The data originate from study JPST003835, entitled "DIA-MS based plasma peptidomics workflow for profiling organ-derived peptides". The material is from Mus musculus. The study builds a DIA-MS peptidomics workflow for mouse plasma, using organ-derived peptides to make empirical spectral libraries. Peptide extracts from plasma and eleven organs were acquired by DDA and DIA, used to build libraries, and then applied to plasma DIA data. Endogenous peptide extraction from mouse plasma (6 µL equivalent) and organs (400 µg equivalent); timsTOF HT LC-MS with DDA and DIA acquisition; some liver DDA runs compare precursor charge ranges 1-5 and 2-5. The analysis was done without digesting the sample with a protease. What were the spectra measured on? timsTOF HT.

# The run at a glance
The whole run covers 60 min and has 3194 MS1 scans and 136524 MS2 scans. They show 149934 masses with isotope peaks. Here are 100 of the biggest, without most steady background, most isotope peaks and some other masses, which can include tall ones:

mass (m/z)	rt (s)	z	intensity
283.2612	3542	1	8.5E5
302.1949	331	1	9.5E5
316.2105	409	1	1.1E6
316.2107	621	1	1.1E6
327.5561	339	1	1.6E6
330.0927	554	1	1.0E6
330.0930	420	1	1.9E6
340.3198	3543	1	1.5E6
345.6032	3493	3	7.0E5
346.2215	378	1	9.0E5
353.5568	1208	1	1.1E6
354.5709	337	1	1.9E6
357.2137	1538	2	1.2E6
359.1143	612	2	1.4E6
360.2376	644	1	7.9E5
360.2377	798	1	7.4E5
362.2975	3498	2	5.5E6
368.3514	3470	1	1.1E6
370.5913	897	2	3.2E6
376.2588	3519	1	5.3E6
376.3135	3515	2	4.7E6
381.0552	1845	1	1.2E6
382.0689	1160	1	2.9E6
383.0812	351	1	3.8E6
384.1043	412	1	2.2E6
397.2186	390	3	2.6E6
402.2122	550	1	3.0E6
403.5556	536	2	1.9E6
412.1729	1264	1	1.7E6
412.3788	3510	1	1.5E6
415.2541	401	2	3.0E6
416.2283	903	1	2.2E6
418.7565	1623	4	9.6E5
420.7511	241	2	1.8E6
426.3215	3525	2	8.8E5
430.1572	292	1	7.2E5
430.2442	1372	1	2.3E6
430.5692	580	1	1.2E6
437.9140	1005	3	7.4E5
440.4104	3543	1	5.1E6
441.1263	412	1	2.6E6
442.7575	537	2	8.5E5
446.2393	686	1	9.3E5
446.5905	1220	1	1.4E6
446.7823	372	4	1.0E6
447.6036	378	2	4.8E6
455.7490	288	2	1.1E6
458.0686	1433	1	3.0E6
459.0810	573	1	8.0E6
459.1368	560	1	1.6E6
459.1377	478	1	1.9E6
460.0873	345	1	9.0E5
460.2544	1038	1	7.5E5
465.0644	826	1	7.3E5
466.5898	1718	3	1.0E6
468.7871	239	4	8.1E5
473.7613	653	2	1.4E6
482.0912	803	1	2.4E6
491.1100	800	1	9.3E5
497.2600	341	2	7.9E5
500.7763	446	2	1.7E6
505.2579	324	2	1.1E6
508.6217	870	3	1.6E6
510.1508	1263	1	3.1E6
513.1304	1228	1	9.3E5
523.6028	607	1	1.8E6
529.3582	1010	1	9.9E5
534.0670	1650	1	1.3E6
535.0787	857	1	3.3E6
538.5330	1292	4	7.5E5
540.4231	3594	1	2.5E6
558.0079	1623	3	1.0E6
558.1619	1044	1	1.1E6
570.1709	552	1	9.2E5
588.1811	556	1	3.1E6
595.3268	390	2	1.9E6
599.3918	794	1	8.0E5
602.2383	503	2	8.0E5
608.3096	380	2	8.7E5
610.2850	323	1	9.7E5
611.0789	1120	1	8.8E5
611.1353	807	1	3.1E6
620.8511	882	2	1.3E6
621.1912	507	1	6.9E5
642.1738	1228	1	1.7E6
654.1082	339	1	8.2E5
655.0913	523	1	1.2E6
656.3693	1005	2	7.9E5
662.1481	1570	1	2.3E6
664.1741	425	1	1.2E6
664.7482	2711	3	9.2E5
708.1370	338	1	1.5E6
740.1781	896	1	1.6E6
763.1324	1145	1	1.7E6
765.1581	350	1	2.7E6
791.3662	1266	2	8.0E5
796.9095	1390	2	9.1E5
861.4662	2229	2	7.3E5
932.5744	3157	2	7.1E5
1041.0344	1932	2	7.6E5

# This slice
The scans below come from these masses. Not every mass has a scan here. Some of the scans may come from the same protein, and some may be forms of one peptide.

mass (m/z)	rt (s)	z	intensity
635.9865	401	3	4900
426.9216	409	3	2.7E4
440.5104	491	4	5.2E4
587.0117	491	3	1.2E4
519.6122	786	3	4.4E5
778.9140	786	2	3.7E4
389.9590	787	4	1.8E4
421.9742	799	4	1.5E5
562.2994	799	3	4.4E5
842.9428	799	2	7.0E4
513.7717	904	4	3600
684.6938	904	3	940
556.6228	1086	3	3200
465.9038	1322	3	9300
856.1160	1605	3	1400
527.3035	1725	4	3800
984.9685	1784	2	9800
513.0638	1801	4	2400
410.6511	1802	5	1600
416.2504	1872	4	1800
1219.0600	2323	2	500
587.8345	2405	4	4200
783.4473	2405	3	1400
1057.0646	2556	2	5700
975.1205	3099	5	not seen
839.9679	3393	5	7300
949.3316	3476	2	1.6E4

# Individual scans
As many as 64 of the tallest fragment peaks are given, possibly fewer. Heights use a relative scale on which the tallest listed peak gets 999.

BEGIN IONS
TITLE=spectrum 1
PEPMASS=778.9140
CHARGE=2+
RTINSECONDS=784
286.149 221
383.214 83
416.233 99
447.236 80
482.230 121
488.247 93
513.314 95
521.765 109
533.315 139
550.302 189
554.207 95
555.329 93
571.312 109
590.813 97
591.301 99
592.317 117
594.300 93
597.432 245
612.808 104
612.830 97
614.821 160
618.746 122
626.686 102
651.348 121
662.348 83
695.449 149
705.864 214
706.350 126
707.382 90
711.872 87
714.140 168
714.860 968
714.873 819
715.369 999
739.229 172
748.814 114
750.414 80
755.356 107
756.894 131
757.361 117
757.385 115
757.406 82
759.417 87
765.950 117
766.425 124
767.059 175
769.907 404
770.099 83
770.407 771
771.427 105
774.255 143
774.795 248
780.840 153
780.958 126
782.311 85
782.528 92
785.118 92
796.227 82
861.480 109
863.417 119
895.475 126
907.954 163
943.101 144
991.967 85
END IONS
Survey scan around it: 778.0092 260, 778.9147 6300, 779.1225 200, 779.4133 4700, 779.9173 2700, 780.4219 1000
Fragment matches: 533.32: y4 | 662.35: y5 +E | 286.15: b2 +RE | 555.33: b4 +LR | 766.43: b6 +PN | 895.48: b7 +E | 612.83: b10^2 +EVT | 705.86: b11^2 +W | 416.23: y3-18 | 769.91: p-18^2 | 770.41: p-17^2
Match: RELRPNEEVTWK
Match probability: 99%

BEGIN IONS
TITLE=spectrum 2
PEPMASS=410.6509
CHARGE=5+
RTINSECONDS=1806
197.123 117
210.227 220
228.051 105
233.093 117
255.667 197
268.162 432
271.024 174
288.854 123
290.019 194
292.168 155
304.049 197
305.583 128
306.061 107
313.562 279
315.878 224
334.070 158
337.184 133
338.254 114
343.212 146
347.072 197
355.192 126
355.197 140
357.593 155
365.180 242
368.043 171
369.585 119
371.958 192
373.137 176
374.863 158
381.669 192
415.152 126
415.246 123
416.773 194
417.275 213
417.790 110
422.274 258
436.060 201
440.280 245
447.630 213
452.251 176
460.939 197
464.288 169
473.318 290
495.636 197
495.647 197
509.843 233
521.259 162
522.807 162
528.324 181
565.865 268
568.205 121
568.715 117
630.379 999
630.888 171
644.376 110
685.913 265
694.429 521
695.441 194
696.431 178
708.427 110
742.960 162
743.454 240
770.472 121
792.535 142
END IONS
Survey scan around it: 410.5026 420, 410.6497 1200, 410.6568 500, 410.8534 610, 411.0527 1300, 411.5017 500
Fragment matches: 416.77: y6^2 | 473.32: y7^2 +L | 315.88: y7^3 | 565.87: y9^2 +NA | 630.38: y10^2 +E | 694.43: y11^2 +K | 742.96: y12^2 +P | 495.64: y12^3 | 268.16: b3 +PAV | 355.20: b4 +S | 685.91: y11-17^2 | 337.18: b4-18 | 644.38: b7-18
Match: PAVSLPPKENALFKRILR
Match probability: 90%

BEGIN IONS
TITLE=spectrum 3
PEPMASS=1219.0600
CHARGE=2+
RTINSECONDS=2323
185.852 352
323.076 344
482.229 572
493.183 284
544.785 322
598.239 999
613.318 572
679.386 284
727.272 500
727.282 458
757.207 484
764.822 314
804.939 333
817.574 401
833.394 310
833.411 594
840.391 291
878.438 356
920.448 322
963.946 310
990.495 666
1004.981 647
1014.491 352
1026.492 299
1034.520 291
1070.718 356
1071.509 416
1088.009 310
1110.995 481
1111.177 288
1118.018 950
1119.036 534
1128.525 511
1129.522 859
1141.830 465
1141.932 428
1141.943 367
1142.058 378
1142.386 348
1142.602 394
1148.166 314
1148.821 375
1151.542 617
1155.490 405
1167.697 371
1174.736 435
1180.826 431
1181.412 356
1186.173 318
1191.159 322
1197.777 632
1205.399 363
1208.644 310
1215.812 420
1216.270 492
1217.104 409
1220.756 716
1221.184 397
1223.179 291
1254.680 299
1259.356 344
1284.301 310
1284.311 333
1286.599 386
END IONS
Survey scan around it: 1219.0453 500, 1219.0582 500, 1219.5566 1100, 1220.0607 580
Fragment matches: 598.24: y5 | 727.28: y6 +E | 1118.02: y21^2 | 613.32: b6 | 833.41: b8 +GY | 920.45: b9 +S | 963.95: b19^2 | 1128.53: b22^2 +VDD | 482.23: b5-18
Match: SDPSILGYSLHGPSGEIESVDDY
Match probability: 90%

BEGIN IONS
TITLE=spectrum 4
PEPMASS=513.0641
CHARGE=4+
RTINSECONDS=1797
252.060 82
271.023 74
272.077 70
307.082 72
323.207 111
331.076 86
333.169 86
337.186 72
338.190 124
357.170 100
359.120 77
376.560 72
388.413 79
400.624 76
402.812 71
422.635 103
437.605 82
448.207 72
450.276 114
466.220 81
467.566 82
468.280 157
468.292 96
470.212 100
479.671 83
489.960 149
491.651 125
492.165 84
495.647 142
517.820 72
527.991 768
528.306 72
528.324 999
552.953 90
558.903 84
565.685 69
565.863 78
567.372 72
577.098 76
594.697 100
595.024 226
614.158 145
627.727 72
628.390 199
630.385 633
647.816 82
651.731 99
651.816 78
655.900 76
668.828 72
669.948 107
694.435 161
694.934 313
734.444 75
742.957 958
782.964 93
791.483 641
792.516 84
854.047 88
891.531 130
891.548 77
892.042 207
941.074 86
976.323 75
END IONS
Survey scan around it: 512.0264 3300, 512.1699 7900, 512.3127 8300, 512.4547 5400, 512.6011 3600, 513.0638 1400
Same neutral mass as scan 2, at another charge and at about the same time. Recurring here: scan 2's y9^2, y10^2, y11^2, y12^2 and y12^3.
Fragment matches: 565.86: y9^2 | 630.39: y10^2 +E | 694.44: y11^2 +K | 742.96: y12^2 +P | 495.65: y12^3 | 791.48: y13^2 +P | 527.99: y13^3 | 565.69: y14^3 +L | 891.55: y15^2 +S | 594.70: y15^3 | 941.07: y16^2 +V | 627.73: y16^3 | 468.28: b5 | 734.44: y12-17^2 | 782.96: y13-17^2 | 337.19: b4-18 | 450.28: b5-18 | 323.21: internal PPK | 528.32: y13^3 13C
Match: PAVSLPPKENALFKRILR
Match probability: 90%

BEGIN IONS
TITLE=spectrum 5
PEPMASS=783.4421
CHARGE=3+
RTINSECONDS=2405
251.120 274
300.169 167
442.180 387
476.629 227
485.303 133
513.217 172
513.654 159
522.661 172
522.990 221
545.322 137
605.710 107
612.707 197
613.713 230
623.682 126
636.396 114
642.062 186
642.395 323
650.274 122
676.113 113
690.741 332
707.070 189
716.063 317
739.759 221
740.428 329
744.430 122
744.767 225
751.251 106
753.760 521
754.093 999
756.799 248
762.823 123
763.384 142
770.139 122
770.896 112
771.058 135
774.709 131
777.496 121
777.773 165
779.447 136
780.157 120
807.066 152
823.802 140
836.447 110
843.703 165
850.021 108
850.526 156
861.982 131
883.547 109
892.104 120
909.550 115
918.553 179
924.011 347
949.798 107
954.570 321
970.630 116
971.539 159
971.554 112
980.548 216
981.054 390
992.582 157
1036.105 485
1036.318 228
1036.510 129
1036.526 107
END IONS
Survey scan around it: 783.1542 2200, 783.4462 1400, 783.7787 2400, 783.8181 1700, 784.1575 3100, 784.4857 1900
Fragment matches: 850.02: y15^2 | 918.55: y16^2 +H | 690.74: y18^3 +YA | 739.76: y19^3 +F | 442.18: b3 +MFY | 513.22: b4 +A | 650.27: b5 +H | 924.01: b16^2 | 980.55: b17^2 +I | 909.55: y16-18^2 | 971.55: b17-18^2 | 251.12: a2 | 777.77: p-17^3 | 850.53: y15^2 13C | 981.05: b17^2 13C
Match: MFYAHFVLSKRGPLAKIWLA
Match probability: 90%

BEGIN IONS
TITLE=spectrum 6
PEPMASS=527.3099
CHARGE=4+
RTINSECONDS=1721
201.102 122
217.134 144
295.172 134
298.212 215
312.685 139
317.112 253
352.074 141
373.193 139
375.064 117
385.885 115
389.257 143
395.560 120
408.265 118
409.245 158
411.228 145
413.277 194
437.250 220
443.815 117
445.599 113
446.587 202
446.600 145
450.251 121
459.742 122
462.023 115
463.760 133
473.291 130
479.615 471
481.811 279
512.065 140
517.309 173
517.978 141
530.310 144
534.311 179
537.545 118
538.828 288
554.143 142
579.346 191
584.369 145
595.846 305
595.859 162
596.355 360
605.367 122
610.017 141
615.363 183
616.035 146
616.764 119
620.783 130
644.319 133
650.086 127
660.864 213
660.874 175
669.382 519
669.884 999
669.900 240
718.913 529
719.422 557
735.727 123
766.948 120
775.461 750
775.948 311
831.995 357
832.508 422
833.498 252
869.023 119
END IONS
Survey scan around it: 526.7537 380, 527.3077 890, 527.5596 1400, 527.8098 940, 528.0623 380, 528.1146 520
Fragment matches: 413.28: y7^2 | 481.81: y8^2 +H | 538.83: y9^2 +N | 595.85: y10^2 +N | 669.38: y11^2 +F | 446.59: y11^3 | 718.91: y12^2 +V | 479.62: y12^3 | 775.46: y13^2 +L | 517.31: y13^3 | 832.00: y14^2 +I | 373.19: b3 +MIQ | 473.29: y8-17^2 | 530.31: y9-17^2 | 660.86: y11-17^2 | 766.95: y13-17^2 | 217.13: a2 | 298.21: internal AIL | 719.42: y12^2 13C
Match: MIQAILVFNNHGKPRLVR
Match probability: 99%

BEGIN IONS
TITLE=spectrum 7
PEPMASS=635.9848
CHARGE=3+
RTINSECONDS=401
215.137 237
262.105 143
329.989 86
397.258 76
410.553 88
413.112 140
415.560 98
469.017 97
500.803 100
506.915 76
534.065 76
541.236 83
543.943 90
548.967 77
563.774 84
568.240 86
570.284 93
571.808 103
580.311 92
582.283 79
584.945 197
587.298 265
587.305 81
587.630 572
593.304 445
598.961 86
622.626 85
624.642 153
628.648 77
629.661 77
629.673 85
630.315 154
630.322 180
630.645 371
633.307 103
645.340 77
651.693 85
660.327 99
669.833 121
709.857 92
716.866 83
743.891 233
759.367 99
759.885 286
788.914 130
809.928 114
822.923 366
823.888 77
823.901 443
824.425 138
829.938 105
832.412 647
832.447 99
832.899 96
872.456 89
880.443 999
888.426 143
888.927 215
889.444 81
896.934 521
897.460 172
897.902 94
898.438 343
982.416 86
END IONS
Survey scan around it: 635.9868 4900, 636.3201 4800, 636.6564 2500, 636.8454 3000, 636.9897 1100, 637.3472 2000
Fragment matches: 262.11: y2 +DQ | 832.41: y14^2 | 896.93: y15^2 +E | 570.28: b5 | 571.81: b9^2 | 743.89: b12^2 +KTD | 822.92: b14^2 +SA | 880.44: b15^2 +D | 660.33: y11-17^2 | 709.86: y12-17^2 | 823.90: y14-17^2 | 888.43: y15-17^2 | 215.14: a2 | 630.32: p-17^3 | 888.93: y15-17^2 13C
Match: IENNVPRYRKTDSADQ
Match probability: 90%

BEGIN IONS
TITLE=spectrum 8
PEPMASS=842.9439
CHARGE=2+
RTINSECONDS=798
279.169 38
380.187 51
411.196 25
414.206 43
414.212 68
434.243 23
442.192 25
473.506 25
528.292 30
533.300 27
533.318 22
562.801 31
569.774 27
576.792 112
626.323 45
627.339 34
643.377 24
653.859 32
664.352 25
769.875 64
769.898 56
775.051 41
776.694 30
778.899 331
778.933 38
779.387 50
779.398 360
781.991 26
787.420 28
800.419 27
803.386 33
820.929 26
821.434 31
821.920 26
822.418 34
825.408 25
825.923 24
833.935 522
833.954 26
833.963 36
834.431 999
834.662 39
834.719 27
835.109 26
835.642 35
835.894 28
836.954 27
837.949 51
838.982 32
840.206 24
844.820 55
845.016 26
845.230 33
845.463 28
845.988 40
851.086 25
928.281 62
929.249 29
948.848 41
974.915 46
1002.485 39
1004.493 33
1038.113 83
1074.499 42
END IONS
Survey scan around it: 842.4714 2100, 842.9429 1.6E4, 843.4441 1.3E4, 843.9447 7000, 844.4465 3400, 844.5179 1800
Fragment matches: 434.24: y3 +TWK | 533.30: y4 +V | 1002.49: y8 | 778.90: y12^2 | 414.21: b3 +QRE | 576.79: b9^2 | 626.32: b10^2 +V | 769.90: b12^2 +TW | 627.34: y10-18^2 | 833.94: p-18^2 | 834.43: p-17^2 | 779.40: y12^2 13C
Match: QRELRPNEEVTWK
Match probability: 95%

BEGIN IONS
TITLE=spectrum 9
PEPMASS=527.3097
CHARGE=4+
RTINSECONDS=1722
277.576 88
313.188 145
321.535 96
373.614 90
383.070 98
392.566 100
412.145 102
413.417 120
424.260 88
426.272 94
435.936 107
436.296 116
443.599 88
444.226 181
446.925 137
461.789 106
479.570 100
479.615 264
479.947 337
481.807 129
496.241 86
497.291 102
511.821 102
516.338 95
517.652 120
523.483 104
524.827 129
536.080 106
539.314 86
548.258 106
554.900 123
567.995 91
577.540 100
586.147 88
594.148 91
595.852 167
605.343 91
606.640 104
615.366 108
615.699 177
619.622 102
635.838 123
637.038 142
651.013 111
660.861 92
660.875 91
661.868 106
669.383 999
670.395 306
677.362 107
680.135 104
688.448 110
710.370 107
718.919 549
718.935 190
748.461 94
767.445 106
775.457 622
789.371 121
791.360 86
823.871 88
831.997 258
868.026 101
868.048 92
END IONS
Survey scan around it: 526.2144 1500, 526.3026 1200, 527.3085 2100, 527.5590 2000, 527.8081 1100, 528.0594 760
Same precursor as scan 6 and at about the same time. The peaks in common include that scan's y8^2, y10^2, y11^2, y12^2, y12^3, y13^2 and y14^2.
Fragment matches: 481.81: y8^2 | 321.54: y8^3 | 595.85: y10^2 +NN | 669.38: y11^2 +F | 718.92: y12^2 +V | 479.62: y12^3 | 775.46: y13^2 +L | 832.00: y14^2 +I | 444.23: b4 | 670.40: b6 +IL | 660.88: y11-17^2 | 660.86: b12-18^2 | 313.19: internal IQA | 426.27: internal IQAI | 479.95: y12^3 13C
Match: MIQAILVFNNHGKPRLVR
Match probability: 90%

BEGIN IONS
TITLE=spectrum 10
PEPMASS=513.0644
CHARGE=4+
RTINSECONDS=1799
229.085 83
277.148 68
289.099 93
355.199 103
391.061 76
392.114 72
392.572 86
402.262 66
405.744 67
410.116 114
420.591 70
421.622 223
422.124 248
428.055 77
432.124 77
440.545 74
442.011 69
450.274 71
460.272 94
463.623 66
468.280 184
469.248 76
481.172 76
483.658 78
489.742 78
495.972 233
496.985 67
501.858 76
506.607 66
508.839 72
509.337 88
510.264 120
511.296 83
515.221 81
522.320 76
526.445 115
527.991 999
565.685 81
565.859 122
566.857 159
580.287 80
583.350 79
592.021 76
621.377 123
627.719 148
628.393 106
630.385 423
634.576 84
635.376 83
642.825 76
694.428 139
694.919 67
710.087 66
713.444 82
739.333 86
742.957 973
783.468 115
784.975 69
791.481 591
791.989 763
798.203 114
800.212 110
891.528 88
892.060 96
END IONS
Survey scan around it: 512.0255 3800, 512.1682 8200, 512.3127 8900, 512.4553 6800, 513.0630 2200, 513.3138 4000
The same precursor as scan 4 and at about the same time. The peaks in common include that scan's y10^2, y11^2, y12^2, y13^2, y13^3, y14^3, y15^2 and y16^3.
Fragment matches: 508.84: y8^2 | 565.86: y9^2 +N | 630.39: y10^2 +E | 420.59: y10^3 | 694.43: y11^2 +K | 742.96: y12^2 +P | 791.48: y13^2 +P | 527.99: y13^3 | 565.69: y14^3 +L | 891.53: y15^2 +S | 627.72: y16^3 +V | 355.20: b4 | 468.28: b5 +L | 460.27: b9^2 | 621.38: y10-18^2 | 450.27: b5-18 | 509.34: y8^2 13C | 791.99: y13^2 13C
Match: PAVSLPPKENALFKRILR
Match probability: 99%

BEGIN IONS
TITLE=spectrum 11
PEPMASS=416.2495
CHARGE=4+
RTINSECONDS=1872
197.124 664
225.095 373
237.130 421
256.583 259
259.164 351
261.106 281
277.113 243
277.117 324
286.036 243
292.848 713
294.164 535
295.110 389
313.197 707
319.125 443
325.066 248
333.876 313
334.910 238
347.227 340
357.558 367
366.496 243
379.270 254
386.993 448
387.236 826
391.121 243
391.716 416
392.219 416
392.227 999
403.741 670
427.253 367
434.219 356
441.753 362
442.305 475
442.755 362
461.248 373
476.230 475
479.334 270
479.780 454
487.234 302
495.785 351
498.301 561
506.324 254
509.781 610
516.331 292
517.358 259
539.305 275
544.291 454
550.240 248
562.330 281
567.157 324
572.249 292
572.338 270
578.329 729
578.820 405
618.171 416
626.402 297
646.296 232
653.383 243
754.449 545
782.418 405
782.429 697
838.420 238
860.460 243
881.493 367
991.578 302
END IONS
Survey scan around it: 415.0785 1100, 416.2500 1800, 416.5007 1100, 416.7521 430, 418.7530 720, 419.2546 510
Fragment matches: 294.16: b2 +HR | 197.12: b3^2 +V | 506.32: b4 +L | 653.38: b5 +F | 782.43: b6 +E | 391.72: b6^2 | 881.49: b7 +V | 509.78: b8^2 +H | 991.58: y9-18 | 754.45: y13-17^2 | 544.29: b9-18^2 | 392.22: b6^2 13C
Match: HRVLFEVHSLKLLA
Match probability: 99%

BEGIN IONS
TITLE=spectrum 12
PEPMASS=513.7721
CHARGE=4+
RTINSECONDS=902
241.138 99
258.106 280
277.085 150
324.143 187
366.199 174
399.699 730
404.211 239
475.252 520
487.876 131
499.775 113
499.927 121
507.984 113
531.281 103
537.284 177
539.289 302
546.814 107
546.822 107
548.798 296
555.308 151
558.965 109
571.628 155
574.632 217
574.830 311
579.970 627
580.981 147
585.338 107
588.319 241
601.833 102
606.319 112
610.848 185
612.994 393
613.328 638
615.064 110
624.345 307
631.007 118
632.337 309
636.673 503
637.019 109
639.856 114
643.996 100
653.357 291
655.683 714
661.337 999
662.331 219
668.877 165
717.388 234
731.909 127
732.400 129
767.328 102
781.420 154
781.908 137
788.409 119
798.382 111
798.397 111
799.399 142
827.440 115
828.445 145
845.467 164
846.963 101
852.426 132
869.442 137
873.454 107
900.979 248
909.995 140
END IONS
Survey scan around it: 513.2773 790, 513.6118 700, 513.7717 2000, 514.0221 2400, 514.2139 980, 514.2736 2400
Fragment matches: 404.21: y3 +KEQ | 475.25: y4 +A | 661.34: y5 +W | 798.38: y6 +H | 399.70: y6^2 | 548.80: y9^2 +GKI | 366.20: y9^3 | 606.32: y10^2 +D | 537.28: y13^3 +LRE | 869.44: y14^2 +Q | 579.97: y14^3 | 612.99: y15^3 +V | 636.67: y16^3 +A | 655.68: y17^3 +G | 258.11: y2-18 | 662.33: y11-17^2 | 910.00: y15-18^2 | 539.29: b6-17 | 324.14: internal HW | 613.33: y15^3 13C
Match: SGAVQLREDGKIHWAKEQ
Match probability: 99%

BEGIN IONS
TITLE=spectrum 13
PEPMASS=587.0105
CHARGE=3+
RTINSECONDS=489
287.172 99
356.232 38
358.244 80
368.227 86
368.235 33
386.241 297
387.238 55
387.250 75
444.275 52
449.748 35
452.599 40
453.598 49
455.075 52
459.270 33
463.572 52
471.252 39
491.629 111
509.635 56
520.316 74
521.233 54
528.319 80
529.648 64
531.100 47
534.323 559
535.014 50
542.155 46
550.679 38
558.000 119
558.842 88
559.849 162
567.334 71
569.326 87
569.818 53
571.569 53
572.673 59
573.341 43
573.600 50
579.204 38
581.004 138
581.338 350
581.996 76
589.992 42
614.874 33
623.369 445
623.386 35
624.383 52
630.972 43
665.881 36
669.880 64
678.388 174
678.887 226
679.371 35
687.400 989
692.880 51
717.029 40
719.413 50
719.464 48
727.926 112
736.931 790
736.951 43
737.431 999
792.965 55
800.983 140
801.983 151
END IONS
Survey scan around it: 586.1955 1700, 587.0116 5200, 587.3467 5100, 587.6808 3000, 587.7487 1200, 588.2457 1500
Fragment matches: 368.23: y6^2 | 449.75: y7^2 +Y | 687.40: y11^2 | 736.93: y12^2 +V | 800.98: y13^2 +K | 534.32: y13^3 | 287.17: b3 +TGK | 386.24: b4 +V | 569.33: b10^2 | 678.39: y11-18^2 | 678.89: y11-17^2 | 727.93: y12-18^2 | 624.38: b11-18^2 | 358.24: a4 | 581.00: p-18^3 | 581.34: p-17^3 | 737.43: y12^2 13C
Match: TGKVKFSIYLKYLQA
Match probability: 85%

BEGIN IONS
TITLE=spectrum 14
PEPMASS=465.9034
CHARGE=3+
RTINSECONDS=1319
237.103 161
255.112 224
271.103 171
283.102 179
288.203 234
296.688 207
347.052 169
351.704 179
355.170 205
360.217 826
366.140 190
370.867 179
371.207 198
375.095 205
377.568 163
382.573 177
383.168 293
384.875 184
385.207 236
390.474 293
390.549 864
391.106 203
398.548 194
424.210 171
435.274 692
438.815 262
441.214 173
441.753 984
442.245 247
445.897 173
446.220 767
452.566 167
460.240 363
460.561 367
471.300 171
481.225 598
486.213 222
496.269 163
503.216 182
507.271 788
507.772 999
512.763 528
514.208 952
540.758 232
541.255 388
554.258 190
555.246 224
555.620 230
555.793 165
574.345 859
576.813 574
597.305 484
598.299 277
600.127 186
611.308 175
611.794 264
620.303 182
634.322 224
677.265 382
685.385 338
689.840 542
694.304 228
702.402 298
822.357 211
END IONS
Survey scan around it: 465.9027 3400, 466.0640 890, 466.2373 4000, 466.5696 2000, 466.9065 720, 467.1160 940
Fragment matches: 288.20: y2 +LR | 435.27: y3 +F | 360.22: y5^2 +QR | 441.75: y6^2 +Y | 507.27: y7^2 +M | 390.55: y8^3 +R | 383.17: b3 +[Gln->pyro-Glu]-QDR | 514.21: b4 +M | 677.27: b5 +Y | 481.23: b7^2 +QR | 574.35: y4-17 | 702.40: y5-17 | 351.70: y5-17^2 | 576.81: y8-17^2 | 634.32: y9-17^2 | 366.14: b3-17 | 355.17: a3 | 486.21: a4 | 507.77: y7^2 13C
Match: [Gln->pyro-Glu]-QDRMYQRFLR
Match probability: 99%

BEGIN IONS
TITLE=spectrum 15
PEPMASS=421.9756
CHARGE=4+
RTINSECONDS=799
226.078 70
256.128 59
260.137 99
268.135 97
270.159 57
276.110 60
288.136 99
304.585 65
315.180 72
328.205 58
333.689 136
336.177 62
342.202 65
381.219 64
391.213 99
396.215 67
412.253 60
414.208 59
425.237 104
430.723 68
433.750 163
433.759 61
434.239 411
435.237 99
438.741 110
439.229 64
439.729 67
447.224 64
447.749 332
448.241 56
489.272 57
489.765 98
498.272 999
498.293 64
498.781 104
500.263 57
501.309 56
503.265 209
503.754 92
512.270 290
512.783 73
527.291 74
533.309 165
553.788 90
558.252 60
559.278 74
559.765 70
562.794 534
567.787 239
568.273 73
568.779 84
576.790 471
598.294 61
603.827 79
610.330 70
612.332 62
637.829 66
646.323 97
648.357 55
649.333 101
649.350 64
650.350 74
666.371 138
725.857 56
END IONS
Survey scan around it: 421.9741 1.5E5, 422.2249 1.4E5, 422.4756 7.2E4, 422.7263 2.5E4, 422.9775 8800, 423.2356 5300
Same neutral mass as scan 8, in a different charge state and at about the same time. Shared peaks include that scan's b3, b9^2, y3 and y4.
Fragment matches: 434.24: y3 +TWK | 533.31: y4 +V | 414.21: b3 +QRE | 527.29: b4 +L | 342.20: b5^2 +R | 447.75: b7^2 +PN | 512.27: b8^2 +E | 576.79: b9^2 +E | 315.18: y2-18 | 268.14: b2-17 | 666.37: b5-17 | 333.69: b5-17^2 | 438.74: b7-18^2 | 439.23: b7-17^2 | 503.27: b8-18^2 | 503.75: b8-17^2 | 567.79: b9-18^2 | 568.27: b9-17^2 | 439.73: b7-17^2 13C | 568.78: b9-17^2 13C
Match: QRELRPNEEVTWK
Match probability: 99%

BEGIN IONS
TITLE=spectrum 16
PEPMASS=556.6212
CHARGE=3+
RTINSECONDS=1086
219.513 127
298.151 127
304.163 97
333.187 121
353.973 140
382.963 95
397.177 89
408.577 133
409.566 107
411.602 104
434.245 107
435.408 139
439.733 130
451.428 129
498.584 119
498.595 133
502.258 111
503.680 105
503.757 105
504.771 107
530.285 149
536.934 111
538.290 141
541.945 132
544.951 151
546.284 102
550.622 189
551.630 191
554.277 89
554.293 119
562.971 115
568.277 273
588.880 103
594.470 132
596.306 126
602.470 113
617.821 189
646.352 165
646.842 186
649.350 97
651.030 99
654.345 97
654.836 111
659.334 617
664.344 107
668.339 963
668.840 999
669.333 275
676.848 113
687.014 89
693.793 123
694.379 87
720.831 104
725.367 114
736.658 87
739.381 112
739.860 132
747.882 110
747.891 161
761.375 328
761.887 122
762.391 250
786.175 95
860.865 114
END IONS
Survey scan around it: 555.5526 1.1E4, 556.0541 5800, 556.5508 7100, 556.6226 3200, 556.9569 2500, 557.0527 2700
Against scan 8, this peptide measures about 17.03 Da lighter. Shared peaks include that scan's y3. Shifted by that mass, divided by the ion's charge: that scan's b3 to 397.18, b9^2 to 568.28, b10^2 to 617.82, b12^2 to 761.38.
Fragment matches: 333.19: y2 +WK | 434.25: y3 +T | 397.18: b3 +[Gln->pyro-Glu]-QRE | 503.76: b8^2 | 568.28: b9^2 +E | 617.82: b10^2 +V | 668.34: b11^2 +T | 761.38: b12^2 +W | 649.35: b5-17 | 659.33: b11-18^2 | 550.62: p-18^3 | 668.84: b11^2 13C
Match: [Gln->pyro-Glu]-QRELRPNEEVTWK
Match probability: 99%

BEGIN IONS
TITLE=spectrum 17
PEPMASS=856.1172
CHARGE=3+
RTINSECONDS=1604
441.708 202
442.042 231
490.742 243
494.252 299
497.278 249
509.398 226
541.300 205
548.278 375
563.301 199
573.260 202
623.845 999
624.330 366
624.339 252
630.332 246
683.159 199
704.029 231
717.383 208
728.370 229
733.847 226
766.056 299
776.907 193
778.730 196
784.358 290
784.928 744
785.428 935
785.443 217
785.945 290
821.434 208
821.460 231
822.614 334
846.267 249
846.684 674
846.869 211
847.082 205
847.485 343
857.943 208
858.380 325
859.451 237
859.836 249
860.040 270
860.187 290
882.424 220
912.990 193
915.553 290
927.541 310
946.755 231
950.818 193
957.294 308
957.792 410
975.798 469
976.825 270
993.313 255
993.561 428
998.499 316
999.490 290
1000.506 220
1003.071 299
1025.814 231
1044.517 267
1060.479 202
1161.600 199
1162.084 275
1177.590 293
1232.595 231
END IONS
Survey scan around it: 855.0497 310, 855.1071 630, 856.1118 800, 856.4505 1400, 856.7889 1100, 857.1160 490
Fragment matches: 623.85: y11^2 | 784.93: y14^2 +PPQ | 912.99: y16^2 +QQ | 541.30: b5 | 998.50: b10 | 785.43: y14^2 13C
Match: TLPQTGGSQQPPQPQQAYSQKALL
Match probability: 60%

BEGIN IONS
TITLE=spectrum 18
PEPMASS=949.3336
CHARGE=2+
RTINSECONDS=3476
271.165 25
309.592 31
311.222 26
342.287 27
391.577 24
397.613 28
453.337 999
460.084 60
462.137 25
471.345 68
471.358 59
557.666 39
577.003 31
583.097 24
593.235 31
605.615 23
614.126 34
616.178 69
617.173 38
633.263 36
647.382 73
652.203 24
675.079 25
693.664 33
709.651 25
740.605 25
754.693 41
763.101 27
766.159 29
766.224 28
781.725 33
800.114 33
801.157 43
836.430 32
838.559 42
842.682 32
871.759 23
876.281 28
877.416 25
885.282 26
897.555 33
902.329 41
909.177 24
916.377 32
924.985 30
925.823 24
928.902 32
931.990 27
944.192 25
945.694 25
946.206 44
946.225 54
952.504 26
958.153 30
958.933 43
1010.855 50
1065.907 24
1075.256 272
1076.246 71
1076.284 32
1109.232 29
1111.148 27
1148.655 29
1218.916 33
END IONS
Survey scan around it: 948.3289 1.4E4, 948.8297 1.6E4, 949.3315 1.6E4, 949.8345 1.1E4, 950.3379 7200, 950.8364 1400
Fragment matches: no assignments
Match: unknown

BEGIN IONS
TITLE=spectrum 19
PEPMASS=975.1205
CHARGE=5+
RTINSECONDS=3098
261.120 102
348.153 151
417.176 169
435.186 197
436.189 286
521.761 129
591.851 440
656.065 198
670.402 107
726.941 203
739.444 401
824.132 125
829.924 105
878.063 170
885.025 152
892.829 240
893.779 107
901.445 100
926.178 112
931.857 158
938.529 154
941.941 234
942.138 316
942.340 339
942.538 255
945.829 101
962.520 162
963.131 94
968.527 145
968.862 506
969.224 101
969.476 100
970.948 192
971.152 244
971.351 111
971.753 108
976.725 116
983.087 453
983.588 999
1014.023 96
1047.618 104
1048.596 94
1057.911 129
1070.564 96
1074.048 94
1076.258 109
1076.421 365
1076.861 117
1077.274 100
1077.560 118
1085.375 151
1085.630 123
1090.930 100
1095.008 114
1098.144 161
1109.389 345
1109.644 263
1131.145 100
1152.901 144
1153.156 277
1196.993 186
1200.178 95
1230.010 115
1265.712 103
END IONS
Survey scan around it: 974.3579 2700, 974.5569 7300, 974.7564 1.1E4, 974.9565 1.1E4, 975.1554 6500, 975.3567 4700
Fragment matches: no assignments
Match: none found

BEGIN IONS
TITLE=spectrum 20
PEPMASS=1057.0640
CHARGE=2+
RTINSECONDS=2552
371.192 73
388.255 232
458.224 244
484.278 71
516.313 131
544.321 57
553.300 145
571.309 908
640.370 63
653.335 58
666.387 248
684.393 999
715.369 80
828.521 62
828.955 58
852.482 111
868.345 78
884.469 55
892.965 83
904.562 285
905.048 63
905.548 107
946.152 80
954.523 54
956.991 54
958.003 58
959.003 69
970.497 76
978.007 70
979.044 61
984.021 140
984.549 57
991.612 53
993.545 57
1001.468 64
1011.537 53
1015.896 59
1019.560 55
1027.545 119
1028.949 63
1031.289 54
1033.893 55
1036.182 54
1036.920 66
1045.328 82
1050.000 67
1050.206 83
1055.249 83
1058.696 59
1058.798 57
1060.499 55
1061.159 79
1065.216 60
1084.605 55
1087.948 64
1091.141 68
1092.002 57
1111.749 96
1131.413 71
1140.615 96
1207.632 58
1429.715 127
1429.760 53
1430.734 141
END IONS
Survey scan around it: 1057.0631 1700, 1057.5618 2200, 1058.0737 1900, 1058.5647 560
Fragment matches: 388.26: y3 +KIQ | 516.31: y4 +Q | 1027.55: y9 | 715.37: y13^2 | 458.22: b4 | 571.31: b5 +L | 684.39: b6 +L | 852.48: b8 +PA | 984.02: b18^2 | 884.47: y16-17^2 | 553.30: b5-18 | 666.39: b6-18 | 371.19: internal QEL | 484.28: internal QELL
Match: TVQELLPASFGPEDLQKIQ
Match probability: 99%

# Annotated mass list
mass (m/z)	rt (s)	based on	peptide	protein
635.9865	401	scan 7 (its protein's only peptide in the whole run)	IENNVPRYRKTDSADQ	Emb (rests on one peptide)
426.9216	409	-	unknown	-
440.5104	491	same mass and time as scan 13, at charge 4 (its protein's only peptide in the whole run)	TGKVKFSIYLKYLQA	Abcc2 (rests on one peptide)
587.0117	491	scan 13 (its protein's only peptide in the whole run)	TGKVKFSIYLKYLQA	Abcc2 (rests on one peptide)
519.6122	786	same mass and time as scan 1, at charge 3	RELRPNEEVTWK	Ndufb1
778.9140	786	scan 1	RELRPNEEVTWK	Ndufb1
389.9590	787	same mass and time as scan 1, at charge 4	RELRPNEEVTWK	Ndufb1
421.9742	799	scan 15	QRELRPNEEVTWK	Ndufb1
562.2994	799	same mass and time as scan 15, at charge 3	QRELRPNEEVTWK	Ndufb1
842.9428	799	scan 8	QRELRPNEEVTWK	Ndufb1
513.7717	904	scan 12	SGAVQLREDGKIHWAKEQ	Gart
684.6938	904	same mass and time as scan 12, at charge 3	SGAVQLREDGKIHWAKEQ	Gart
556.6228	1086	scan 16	[Gln->pyro-Glu]-QRELRPNEEVTWK	Ndufb1
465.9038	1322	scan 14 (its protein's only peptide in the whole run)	[Gln->pyro-Glu]-QDRMYQRFLR	Rnase4 (rests on one peptide)
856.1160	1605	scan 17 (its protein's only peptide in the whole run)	TLPQTGGSQQPPQPQQAYSQKALL (uncertain)	Stam, if the peptide is right (rests on one peptide)
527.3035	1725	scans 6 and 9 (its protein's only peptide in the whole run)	MIQAILVFNNHGKPRLVR	Ap3s2 (rests on one peptide)
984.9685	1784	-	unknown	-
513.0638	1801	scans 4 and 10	PAVSLPPKENALFKRILR	Naa15
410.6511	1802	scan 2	PAVSLPPKENALFKRILR	Naa15
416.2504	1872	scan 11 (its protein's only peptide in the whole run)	HRVLFEVHSLKLLA	Nrbp2 (rests on one peptide)
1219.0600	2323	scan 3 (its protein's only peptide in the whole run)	SDPSILGYSLHGPSGEIESVDDY	Gigyf1 (rests on one peptide)
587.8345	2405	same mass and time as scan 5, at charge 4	MFYAHFVLSKRGPLAKIWLA	Rad21
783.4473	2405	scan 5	MFYAHFVLSKRGPLAKIWLA	Rad21
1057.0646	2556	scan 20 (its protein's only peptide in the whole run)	TVQELLPASFGPEDLQKIQ	Cda (rests on one peptide)
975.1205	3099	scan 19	unknown	-
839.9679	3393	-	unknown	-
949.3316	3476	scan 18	unknown	-

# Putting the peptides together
- Scans 1, 8, 15 and 16: 2 peptides of NADH dehydrogenase [ubiquinone] 1 beta subcomplex subunit 1 (Ndufb1, P0DN34). These scans cover residues 45-57 of its 57 residues.